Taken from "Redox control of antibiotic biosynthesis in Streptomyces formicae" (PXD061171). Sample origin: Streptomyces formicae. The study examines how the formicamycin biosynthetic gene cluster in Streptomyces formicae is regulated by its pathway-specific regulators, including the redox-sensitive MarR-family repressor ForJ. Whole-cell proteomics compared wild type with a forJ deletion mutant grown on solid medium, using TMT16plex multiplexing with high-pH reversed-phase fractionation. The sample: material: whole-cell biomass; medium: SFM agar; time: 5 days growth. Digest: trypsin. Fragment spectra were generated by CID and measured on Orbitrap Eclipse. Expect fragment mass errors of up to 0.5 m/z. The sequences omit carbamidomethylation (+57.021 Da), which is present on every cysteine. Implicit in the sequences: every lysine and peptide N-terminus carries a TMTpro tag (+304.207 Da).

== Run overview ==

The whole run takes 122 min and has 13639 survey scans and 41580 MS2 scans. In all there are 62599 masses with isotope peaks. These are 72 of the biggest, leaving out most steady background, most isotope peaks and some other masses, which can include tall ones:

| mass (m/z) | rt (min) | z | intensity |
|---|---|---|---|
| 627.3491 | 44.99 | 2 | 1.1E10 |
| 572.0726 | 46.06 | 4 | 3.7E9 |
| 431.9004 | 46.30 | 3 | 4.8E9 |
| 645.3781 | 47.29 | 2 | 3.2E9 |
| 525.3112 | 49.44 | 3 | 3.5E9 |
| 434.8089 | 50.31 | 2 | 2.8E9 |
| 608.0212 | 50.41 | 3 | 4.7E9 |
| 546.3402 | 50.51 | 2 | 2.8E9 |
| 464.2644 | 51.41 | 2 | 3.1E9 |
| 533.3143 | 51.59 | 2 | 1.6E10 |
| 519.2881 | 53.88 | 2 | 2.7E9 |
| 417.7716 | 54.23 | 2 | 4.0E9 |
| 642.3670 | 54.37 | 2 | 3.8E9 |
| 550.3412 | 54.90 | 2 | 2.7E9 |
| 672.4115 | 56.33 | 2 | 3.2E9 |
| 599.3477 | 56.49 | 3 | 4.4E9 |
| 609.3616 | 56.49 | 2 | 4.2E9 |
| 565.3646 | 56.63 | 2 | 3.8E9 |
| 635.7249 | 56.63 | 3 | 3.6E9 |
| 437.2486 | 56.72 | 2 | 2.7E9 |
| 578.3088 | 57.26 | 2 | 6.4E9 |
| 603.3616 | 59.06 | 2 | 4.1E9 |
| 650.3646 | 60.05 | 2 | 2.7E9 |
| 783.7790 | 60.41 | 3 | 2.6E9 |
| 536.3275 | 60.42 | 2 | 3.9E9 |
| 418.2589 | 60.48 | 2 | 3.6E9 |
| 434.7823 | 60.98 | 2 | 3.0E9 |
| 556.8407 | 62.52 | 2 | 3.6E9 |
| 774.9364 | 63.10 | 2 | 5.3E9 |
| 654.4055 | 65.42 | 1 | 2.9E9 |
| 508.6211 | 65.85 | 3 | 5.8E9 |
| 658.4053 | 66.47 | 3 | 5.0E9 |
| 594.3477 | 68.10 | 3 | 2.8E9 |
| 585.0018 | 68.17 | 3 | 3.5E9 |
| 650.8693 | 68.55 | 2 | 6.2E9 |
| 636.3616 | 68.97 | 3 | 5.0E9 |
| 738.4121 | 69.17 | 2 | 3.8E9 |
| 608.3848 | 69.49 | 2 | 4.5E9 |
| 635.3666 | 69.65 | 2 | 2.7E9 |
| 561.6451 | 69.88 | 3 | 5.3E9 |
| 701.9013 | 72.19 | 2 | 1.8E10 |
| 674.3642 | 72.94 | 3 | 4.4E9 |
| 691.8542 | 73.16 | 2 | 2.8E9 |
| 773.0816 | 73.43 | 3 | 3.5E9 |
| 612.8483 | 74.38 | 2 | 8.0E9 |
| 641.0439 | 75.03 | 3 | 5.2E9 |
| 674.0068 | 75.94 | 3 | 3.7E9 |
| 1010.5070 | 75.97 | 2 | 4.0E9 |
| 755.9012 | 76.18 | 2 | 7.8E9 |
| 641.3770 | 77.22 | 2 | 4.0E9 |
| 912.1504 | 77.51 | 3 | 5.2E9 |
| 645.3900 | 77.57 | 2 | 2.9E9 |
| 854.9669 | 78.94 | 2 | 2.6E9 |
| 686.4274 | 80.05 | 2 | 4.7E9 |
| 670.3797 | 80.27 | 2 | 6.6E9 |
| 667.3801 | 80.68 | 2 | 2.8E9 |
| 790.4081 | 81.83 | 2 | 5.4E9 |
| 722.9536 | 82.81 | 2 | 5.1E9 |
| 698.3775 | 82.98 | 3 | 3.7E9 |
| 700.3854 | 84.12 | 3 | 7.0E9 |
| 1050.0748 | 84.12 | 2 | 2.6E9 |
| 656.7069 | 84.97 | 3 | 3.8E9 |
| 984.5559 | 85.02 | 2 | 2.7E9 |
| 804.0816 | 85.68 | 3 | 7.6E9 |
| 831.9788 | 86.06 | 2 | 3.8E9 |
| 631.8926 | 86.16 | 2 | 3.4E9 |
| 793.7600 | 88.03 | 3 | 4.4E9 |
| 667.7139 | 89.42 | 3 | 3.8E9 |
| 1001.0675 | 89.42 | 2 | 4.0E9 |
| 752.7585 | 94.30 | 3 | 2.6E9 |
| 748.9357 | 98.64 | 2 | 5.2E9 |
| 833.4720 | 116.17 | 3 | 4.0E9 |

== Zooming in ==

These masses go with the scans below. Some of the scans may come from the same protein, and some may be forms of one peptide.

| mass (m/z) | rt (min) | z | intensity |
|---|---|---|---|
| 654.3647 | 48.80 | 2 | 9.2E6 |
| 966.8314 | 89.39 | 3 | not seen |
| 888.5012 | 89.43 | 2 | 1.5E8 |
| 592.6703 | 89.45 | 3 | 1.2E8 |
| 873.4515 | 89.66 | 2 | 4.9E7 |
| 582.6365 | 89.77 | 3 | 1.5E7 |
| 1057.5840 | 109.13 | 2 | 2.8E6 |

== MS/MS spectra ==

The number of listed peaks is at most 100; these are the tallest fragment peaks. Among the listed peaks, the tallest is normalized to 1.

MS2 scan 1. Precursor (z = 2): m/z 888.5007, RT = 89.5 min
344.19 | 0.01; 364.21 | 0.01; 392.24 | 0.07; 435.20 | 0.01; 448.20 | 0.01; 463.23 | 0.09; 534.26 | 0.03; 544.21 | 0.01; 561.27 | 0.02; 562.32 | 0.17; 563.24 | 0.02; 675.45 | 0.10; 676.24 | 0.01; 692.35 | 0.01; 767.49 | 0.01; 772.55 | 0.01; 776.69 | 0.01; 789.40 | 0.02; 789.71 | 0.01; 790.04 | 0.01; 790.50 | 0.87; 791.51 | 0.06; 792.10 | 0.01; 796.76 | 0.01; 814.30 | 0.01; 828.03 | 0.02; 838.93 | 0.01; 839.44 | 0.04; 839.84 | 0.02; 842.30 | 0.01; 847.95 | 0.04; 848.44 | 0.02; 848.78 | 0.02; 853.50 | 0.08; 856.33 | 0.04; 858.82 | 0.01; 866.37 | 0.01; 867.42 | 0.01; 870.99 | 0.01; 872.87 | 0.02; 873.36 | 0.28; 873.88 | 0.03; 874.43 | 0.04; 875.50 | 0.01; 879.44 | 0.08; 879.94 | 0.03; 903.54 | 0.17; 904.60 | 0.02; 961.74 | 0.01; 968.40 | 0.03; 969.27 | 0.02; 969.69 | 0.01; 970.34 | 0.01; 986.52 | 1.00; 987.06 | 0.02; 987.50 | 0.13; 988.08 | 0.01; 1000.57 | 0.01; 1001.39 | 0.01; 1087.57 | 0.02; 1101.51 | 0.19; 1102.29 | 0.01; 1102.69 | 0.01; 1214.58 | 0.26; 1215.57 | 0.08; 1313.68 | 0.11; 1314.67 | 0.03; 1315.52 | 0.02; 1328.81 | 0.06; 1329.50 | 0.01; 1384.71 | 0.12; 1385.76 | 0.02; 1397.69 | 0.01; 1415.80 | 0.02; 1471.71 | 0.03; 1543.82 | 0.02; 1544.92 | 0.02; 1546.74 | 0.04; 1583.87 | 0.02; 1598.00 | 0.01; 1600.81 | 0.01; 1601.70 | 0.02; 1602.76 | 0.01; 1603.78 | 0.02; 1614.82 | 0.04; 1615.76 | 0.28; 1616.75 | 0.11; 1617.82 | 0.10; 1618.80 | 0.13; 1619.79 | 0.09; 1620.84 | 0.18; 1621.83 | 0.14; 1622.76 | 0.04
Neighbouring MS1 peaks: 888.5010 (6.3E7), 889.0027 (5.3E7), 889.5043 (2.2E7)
Ion assignments: 561.27: y4; 873.36: y7; 986.52: y8; 1101.51: y9; 1214.58: y10; 1313.68: y11; 1384.71: y12; 392.24: b1; 463.23: b2; 562.32: b3; 675.45: b4; 790.50: b5; 903.54: b6; 1087.57: b8; 1328.81: b10; 1415.80: b11; 856.33: y7-17; 968.40: y8-18; 534.26: a3; 879.44: parent-18^2+; 563.24: b3 M+1; 791.51: b5 M+1; 904.60: b6 M+1; 969.27: y8-18 M+1; 1314.67: y11 M+1; 1385.76: y12 M+1
Top candidate: SAVLDLPSQLSWR (confident)
Protein: Uncharacterized protein (KY5_0160c, A0A291Q100)

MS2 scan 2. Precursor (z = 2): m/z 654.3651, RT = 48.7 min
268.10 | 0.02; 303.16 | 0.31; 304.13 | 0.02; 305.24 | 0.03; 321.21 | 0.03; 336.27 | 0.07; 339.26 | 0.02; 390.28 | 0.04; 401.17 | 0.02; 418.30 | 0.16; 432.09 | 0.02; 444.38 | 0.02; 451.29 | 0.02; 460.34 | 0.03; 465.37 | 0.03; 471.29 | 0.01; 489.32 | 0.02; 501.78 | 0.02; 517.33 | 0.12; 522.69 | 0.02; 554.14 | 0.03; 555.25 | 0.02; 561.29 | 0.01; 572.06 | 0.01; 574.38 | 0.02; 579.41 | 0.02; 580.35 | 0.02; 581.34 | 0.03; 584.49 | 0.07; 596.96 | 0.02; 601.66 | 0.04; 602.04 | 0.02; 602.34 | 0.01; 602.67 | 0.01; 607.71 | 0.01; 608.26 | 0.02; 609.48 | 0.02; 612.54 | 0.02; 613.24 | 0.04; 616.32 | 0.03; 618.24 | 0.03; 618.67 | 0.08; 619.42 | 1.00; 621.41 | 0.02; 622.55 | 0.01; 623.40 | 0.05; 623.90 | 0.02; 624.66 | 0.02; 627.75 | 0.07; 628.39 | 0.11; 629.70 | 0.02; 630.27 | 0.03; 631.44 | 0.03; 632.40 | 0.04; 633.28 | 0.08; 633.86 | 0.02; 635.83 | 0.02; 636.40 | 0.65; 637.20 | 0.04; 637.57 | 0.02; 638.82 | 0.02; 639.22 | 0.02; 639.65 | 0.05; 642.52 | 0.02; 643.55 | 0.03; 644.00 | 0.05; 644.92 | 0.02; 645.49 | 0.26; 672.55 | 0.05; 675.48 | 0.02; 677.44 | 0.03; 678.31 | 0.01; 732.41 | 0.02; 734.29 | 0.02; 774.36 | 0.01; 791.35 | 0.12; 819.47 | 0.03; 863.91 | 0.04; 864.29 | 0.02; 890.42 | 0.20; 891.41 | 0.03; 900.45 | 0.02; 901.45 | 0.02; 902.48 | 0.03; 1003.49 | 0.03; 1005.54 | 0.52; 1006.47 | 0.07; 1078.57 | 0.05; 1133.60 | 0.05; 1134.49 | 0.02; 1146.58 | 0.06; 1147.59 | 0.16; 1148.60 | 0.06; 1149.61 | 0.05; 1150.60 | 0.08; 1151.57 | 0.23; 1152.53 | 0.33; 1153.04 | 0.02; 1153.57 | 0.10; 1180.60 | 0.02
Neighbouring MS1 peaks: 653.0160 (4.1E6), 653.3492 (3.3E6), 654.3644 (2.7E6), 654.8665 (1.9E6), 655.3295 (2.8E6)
Ion assignments: 303.16: y3; 633.28: y7; 791.35: y9; 890.42: y10; 418.30: b1; 517.33: b2; 675.48: b4; 819.47: b6; 1005.54: b8; 1133.60: b10; 616.32: y7-17; 390.28: a1; 645.49: parent-18^2+; 891.41: y10 M+1; 1006.47: b8 M+1; 1134.49: b10 M+1
Top candidate: LVGTGSADGAR (confident)
Protein: Uncharacterized protein (KY5_0160c, A0A291Q100)

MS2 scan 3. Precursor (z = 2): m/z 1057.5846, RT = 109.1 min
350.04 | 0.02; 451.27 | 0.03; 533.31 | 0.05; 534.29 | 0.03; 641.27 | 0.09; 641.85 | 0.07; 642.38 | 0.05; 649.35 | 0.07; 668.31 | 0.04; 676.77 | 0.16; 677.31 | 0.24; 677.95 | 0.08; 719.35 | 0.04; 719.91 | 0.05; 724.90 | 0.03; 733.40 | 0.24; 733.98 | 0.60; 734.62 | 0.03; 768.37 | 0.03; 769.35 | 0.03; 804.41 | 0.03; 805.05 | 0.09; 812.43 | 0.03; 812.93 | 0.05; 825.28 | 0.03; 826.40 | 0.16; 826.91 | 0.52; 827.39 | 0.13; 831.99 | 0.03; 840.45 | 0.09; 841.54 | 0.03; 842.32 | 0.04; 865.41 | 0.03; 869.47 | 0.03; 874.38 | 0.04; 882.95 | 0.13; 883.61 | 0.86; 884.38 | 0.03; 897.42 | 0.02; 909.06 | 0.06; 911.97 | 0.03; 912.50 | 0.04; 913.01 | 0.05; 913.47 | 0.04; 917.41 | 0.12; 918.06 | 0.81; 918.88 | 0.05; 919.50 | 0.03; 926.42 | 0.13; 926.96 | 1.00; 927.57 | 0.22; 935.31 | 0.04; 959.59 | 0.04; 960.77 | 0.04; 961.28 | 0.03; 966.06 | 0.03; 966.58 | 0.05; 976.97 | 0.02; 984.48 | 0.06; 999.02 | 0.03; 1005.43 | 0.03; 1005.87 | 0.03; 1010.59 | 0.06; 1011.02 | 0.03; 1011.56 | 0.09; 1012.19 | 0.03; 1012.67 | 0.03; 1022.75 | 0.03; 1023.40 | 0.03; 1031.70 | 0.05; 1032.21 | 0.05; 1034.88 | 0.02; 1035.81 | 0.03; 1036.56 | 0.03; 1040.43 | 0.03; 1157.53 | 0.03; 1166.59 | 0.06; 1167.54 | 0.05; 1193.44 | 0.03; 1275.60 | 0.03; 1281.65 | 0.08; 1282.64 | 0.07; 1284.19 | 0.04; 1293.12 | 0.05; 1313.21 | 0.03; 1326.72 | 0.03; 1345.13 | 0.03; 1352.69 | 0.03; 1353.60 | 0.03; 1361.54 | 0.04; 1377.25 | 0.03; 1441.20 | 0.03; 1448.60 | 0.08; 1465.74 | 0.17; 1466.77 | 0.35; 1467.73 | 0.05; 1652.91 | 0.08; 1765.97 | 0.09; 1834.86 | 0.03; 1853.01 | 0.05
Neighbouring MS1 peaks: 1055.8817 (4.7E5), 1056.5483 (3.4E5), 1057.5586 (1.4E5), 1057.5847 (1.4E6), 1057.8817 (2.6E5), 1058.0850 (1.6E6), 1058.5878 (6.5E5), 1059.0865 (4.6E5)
Ion assignments: 350.04: y3; 649.35: y5; 533.31: b2; 769.35: b4; 840.45: b5; 897.42: b6; 1010.59: b7; 1166.59: b9; 1281.65: b10; 641.27: b10^2+; 1352.69: b11; 677.31: b11^2+; 1465.74: b12; 733.40: b12^2+; 826.91: b13^2+; 882.95: b14^2+; 926.96: b15^2+; 812.43: a5; 869.47: a6; 841.54: b5 M+1; 1167.54: b9 M+1; 1282.64: b10 M+1; 1353.60: b11 M+1
Top candidate: LDHVAGLGVDAIWLSPF (confident)
Protein: Alpha-glucosidase/glycosyl hydrolase (KY5_0699, A0A291Q2K4)

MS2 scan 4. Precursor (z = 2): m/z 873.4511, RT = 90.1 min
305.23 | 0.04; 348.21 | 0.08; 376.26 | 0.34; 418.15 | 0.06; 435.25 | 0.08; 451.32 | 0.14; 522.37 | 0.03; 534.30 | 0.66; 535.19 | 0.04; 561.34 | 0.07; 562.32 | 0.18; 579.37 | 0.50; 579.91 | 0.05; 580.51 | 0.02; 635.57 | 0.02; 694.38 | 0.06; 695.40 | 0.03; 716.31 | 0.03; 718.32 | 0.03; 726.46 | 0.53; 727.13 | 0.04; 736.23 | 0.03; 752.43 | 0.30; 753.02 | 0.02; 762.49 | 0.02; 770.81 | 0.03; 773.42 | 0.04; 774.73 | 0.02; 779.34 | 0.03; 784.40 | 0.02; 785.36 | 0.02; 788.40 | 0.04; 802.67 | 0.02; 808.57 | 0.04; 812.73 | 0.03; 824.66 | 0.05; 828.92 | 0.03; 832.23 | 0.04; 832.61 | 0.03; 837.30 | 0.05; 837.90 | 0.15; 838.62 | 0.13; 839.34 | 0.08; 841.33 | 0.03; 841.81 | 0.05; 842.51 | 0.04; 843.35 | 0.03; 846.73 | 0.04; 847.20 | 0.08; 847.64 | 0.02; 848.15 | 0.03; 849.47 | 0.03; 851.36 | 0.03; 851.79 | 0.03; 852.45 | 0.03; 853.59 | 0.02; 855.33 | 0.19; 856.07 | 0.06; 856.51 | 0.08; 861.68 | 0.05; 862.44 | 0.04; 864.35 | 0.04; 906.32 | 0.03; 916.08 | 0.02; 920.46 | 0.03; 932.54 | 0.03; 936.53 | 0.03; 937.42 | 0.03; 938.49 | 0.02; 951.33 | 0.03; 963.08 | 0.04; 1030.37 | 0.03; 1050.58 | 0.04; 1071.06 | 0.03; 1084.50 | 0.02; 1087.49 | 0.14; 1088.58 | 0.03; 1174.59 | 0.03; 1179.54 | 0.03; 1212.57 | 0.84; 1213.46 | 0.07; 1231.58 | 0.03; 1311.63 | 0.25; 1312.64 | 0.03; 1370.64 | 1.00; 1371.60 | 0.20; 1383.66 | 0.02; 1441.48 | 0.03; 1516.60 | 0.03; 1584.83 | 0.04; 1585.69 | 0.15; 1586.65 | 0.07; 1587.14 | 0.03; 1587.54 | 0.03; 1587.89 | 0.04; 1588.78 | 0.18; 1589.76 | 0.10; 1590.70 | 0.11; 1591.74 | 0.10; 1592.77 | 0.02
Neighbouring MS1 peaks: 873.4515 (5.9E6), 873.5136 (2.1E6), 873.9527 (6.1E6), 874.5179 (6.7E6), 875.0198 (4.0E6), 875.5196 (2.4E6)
Ion assignments: 435.25: y3; 534.30: y4; 1087.49: y9; 1370.64: y11; 376.26: b1; 716.31: b4; 1212.57: b8; 1311.63: b9; 779.34: y6-17; 849.47: y7-18; 932.54: b6-18; 348.21: a1; 535.19: y4 M+1; 1088.58: y9 M+1; 1213.46: b8 M+1; 1312.64: b9 M+1; 1371.60: y11 M+1
Top candidate: APWGYAFDVPYR (fairly confident)
Protein: Uncharacterized protein (KY5_0160c, A0A291Q100)

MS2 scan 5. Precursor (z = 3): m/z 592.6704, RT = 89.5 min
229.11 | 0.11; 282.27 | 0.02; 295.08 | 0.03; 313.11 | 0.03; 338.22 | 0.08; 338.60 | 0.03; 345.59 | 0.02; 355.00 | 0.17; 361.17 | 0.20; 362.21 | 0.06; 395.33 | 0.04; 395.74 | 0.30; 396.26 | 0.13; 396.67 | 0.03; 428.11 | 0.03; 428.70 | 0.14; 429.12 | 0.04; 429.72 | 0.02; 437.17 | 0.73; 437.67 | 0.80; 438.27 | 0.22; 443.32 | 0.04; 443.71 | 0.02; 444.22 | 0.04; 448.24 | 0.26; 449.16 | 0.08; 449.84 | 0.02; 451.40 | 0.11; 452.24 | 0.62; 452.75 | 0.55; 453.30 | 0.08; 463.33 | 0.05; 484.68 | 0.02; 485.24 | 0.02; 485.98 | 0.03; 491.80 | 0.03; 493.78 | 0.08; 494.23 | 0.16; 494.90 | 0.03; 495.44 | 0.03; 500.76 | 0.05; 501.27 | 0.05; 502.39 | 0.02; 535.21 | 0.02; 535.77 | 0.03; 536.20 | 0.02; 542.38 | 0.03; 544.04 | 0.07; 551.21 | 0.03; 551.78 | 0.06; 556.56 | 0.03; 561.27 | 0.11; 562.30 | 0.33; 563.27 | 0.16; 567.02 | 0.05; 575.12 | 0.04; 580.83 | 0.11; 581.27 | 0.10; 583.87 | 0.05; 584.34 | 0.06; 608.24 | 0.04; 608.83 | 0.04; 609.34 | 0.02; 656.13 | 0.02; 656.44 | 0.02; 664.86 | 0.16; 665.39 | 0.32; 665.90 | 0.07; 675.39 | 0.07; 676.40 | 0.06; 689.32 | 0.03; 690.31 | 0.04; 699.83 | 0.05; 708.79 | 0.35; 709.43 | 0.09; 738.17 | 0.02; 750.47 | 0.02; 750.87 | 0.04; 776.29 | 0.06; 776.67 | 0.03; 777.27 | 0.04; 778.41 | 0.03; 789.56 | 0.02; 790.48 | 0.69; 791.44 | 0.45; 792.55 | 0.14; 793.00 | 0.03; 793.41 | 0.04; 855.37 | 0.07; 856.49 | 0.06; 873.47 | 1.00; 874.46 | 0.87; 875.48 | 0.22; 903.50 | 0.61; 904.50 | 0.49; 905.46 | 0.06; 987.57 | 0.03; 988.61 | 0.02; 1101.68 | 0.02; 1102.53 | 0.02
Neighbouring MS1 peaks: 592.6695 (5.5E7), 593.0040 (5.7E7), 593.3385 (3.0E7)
Same neutral mass as scan 1, at another charge and at about the same time. Shared peaks include scan 1's b2, b3, b4, b5, b6, y4, y7 and y9.
Ion assignments: 361.17: y2; 448.24: y3; 561.27: y4; 689.32: y5; 873.47: y7; 437.67: y7^2+; 494.23: y8^2+; 1101.68: y9; 463.33: b2; 562.30: b3; 675.39: b4; 338.22: b4^2+; 790.48: b5; 395.74: b5^2+; 903.50: b6; 452.24: b6^2+; 500.76: b7^2+; 665.39: b10^2+; 708.79: b11^2+; 428.70: y7-17^2+ or y7-18^2+; 362.21: y2 M+1; 449.16: y3 M+1; 563.27: b3 M+1; 791.44: b5 M+1
Top candidate: SAVLDLPSQLSWR (confident)
Protein: Uncharacterized protein (KY5_0160c, A0A291Q100)

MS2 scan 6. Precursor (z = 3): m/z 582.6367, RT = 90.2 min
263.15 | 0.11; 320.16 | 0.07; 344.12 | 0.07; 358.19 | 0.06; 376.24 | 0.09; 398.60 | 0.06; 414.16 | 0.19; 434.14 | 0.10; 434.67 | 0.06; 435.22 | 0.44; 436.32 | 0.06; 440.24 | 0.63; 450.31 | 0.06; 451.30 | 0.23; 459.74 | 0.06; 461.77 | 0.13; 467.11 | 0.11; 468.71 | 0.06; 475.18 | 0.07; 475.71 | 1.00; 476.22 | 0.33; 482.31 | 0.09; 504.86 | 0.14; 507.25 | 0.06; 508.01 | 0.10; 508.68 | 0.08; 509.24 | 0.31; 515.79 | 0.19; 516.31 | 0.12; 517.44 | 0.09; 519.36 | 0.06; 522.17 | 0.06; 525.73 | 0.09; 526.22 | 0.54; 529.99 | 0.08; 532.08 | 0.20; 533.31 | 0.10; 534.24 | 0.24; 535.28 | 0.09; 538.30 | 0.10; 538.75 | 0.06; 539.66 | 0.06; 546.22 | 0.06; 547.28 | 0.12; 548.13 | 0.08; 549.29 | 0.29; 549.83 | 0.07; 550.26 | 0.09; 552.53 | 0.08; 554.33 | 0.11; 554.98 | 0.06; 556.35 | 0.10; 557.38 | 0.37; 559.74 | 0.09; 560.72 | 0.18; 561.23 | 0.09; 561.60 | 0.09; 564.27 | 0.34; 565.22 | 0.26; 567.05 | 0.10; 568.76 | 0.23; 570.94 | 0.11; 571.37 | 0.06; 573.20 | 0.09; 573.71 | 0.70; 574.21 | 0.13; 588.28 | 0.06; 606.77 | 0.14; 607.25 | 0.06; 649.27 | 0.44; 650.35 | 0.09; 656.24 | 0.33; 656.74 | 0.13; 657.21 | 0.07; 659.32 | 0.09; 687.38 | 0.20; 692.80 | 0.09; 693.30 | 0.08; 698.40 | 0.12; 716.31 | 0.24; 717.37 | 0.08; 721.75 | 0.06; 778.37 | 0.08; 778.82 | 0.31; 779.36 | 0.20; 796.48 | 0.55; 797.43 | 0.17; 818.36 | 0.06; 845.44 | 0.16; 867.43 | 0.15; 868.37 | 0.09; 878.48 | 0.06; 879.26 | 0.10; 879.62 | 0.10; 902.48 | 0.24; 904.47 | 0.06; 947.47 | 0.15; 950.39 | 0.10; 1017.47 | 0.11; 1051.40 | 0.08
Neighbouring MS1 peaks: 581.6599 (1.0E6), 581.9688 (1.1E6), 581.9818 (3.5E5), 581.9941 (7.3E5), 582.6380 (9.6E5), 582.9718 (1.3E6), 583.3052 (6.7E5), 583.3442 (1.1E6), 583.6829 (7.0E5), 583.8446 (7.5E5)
Same neutral mass as scan 4, in a different charge state and at about the same time. The peaks in common include that scan's b1, b4, y3 and y4.
Ion assignments: 435.22: y3; 534.24: y4; 649.27: y5; 796.48: y6; 398.60: y6^2+; 867.43: y7; 434.14: y7^2+; 515.79: y8^2+; 376.24: b1; 659.32: b3; 716.31: b4; 950.39: b6; 475.71: b6^2+; 549.29: b7^2+; 606.77: b8^2+; 656.24: b9^2+; 320.16: y2-18; 436.32: y3 M+1; 535.28: y4 M+1; 650.35: y5 M+1; 717.37: b4 M+1; 797.43: y6 M+1; 868.37: y7 M+1
Top candidate: APWGYAFDVPYR (confident)
Protein: Uncharacterized protein (KY5_0160c, A0A291Q100)

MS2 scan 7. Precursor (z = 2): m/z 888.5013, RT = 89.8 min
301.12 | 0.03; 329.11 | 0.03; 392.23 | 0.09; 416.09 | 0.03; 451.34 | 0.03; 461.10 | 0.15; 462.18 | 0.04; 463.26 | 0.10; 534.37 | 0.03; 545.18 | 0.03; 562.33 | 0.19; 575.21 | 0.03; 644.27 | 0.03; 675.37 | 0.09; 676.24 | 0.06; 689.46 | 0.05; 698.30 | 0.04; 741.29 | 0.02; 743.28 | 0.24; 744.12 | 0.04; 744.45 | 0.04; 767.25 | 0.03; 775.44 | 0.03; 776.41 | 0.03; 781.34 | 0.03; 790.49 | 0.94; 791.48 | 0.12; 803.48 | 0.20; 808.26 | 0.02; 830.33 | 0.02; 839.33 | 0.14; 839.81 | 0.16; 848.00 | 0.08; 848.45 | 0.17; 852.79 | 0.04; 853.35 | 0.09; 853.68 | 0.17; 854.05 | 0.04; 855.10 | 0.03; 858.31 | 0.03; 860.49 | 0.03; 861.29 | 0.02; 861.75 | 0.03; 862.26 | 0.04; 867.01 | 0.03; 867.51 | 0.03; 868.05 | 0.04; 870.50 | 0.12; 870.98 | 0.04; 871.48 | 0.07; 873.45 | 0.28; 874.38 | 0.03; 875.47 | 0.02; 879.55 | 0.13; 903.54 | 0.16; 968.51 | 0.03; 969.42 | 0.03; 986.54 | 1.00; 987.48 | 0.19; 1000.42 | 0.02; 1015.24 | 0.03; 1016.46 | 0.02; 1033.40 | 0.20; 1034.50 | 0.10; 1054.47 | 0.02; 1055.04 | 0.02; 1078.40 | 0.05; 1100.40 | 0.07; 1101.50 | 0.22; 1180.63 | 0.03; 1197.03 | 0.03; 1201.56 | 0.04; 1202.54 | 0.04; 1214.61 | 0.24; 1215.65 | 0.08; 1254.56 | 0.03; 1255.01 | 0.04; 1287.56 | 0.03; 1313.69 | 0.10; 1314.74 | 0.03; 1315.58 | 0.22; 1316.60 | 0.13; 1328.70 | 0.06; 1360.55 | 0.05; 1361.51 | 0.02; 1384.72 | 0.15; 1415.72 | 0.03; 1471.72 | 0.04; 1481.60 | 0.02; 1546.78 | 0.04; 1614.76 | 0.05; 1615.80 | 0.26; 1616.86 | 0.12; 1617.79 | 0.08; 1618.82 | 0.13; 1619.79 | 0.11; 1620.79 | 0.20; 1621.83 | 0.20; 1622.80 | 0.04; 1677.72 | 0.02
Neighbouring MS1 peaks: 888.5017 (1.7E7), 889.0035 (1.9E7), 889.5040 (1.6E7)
The same precursor as scan 1 and at about the same time. Recurring here: that scan's b10, b11, y7, y8, y9, y10, y11 and y12.
Ion assignments: 689.46: y5; 776.41: y6; 873.45: y7; 986.54: y8; 1101.50: y9; 1214.61: y10; 1313.69: y11; 1384.72: y12; 392.23: b1; 463.26: b2; 562.33: b3; 675.37: b4; 790.49: b5; 903.54: b6; 1328.70: b10; 1415.72: b11; 968.51: y8-18; 534.37: a3; 879.55: parent-18^2+; 791.48: b5 M+1; 874.38: y7 M+1; 987.48: y8 M+1; 1314.74: y11 M+1
Top candidate: SAVLDLPSQLSWR (confident)
Protein: Uncharacterized protein (KY5_0160c, A0A291Q100)

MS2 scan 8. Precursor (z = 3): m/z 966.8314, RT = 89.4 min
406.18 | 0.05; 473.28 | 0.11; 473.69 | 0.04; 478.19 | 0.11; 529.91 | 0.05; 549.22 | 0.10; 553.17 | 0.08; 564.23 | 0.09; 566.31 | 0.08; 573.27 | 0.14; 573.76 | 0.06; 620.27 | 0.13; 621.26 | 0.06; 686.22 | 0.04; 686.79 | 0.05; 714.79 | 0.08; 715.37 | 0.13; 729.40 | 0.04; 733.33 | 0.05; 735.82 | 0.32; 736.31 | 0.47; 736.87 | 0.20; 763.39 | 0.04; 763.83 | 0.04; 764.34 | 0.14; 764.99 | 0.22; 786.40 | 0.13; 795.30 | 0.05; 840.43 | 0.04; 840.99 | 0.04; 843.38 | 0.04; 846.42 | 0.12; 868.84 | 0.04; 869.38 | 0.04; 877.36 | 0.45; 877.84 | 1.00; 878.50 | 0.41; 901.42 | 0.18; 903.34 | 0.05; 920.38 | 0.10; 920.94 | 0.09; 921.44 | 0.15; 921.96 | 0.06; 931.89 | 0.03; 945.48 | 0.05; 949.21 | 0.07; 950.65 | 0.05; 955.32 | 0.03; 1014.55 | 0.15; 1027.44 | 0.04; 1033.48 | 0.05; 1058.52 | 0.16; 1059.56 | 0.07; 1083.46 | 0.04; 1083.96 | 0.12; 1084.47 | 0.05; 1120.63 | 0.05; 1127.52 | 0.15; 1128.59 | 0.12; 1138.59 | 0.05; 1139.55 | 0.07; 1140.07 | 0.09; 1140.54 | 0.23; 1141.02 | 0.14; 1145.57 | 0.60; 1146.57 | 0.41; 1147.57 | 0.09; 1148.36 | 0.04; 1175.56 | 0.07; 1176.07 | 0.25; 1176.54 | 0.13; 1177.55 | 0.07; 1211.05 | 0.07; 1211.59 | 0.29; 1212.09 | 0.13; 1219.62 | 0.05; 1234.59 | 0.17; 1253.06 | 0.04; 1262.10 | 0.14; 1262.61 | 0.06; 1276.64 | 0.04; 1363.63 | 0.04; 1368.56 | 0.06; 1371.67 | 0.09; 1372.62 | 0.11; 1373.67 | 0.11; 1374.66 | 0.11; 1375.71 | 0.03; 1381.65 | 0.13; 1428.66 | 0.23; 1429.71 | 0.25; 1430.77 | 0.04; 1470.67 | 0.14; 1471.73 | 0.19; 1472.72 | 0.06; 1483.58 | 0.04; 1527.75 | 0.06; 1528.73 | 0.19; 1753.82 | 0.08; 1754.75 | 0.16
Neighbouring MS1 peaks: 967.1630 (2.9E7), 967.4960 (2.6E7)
Ion assignments: 478.19: y4; 549.22: y5; 620.27: y6; 733.33: y7; 846.42: y8; 1219.62: y11; 1276.64: y12; 1470.67: y14; 736.31: y14^2+; 1527.75: y15; 764.34: y15^2+; 1753.82: y17; 877.84: y17^2+; 921.44: y18^2+; 729.40: b4; 945.48: b6; 473.28: b6^2+; 1058.52: b7; 529.91: b7^2+; 1145.57: b8; 573.27: b8^2+; 1371.67: b10; 1428.66: b11; 714.79: b11^2+; 763.39: b12^2+; 840.43: b14^2+; 1083.96: b18^2+; 1140.54: b19^2+; 1176.07: b20^2+; 1211.59: b21^2+; 1262.10: b22^2+; 1127.52: b8-18; 621.26: y6 M+1; 1059.56: b7 M+1; 1128.59: b8-18 M+1; 1146.57: b8 M+1; 1429.71: b11 M+1
Top candidate: HVTSTDLSPEGPPGPFELLAATSDR (confident)
Protein: Alpha-glucosidase/glycosyl hydrolase (KY5_0699, A0A291Q2K4)

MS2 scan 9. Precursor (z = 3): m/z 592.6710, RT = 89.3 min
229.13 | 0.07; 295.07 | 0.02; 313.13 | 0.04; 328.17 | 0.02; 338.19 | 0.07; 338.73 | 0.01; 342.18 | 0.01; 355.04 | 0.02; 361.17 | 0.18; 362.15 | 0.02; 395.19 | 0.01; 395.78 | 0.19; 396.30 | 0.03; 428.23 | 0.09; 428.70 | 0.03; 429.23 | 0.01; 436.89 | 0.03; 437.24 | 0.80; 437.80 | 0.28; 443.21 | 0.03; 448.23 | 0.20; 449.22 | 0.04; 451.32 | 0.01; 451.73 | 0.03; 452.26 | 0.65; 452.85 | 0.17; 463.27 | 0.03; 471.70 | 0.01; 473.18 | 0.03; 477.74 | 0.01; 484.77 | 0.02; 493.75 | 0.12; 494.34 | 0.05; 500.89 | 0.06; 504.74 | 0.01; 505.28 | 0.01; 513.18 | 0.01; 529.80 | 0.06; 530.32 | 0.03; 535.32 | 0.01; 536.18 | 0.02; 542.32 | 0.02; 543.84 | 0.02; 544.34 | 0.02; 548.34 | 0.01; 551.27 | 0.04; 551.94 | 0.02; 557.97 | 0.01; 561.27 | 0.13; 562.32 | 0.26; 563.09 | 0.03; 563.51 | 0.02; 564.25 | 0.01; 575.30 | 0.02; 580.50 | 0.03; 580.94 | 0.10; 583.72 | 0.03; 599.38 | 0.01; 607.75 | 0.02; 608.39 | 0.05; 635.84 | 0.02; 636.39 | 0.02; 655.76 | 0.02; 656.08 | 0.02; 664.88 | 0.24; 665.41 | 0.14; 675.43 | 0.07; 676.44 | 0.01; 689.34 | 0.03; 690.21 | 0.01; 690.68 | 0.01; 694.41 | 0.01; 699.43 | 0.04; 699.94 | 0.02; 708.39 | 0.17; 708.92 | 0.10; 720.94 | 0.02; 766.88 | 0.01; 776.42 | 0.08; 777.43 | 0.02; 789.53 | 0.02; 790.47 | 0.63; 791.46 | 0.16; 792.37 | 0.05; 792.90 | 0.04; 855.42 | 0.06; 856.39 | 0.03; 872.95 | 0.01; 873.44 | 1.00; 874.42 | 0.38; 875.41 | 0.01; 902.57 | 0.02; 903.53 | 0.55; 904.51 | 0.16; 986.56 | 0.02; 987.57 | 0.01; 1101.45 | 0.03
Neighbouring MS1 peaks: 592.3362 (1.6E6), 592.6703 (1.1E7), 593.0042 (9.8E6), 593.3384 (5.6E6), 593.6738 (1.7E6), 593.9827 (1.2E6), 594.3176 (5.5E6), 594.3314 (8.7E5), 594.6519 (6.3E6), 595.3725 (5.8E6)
The same precursor as scan 5 and at about the same time. The peaks in common include that scan's y2, y3, y4, y5, y7, y7^2+, y8^2+ and y9.
Ion assignments: 361.17: y2; 448.23: y3; 561.27: y4; 689.34: y5; 776.42: y6; 873.44: y7; 437.24: y7^2+; 493.75: y8^2+; 1101.45: y9; 551.27: y9^2+; 463.27: b2; 562.32: b3; 675.43: b4; 790.47: b5; 395.78: b5^2+; 903.53: b6; 452.26: b6^2+; 500.89: b7^2+; 664.88: b10^2+; 708.39: b11^2+; 855.42: y7-18; 428.23: y7-18^2+; 443.21: b6-18^2+; 699.43: b11-18^2+; 362.15: y2 M+1; 449.22: y3 M+1; 676.44: b4 M+1; 690.21: y5 M+1; 777.43: y6 M+1; 791.46: b5 M+1; 874.42: y7 M+1; 904.51: b6 M+1
Top candidate: SAVLDLPSQLSWR (confident)
Protein: Uncharacterized protein (KY5_0160c, A0A291Q100)

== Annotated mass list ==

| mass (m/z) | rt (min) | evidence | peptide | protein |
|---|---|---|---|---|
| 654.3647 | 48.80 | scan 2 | LVGTGSADGAR | Uncharacterized protein (A0A291Q100) |
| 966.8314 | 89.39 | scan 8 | HVTSTDLSPEGPPGPFELLAATSDR | Alpha-glucosidase/glycosyl hydrolase (A0A291Q2K4) |
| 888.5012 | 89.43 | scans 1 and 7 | SAVLDLPSQLSWR | Uncharacterized protein (A0A291Q100) |
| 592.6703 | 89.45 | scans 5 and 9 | SAVLDLPSQLSWR | Uncharacterized protein (A0A291Q100) |
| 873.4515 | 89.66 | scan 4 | APWGYAFDVPYR | Uncharacterized protein (A0A291Q100) |
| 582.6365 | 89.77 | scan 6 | APWGYAFDVPYR | Uncharacterized protein (A0A291Q100) |
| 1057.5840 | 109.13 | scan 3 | LDHVAGLGVDAIWLSPF | Alpha-glucosidase/glycosyl hydrolase (A0A291Q2K4) |

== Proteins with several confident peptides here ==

- Scans 1, 2, 4, 5, 6, 7 and 9: 3 peptides of Uncharacterized protein (KY5_0160c, A0A291Q100). These scans cover residues 103-114, 595-607 and 633-643 of its 653 residues.
- Scans 3 and 8: 2 peptides of Alpha-glucosidase/glycosyl hydrolase (KY5_0699, A0A291Q2K4). These scans cover residues 41-57 and 503-527 of its 550 residues.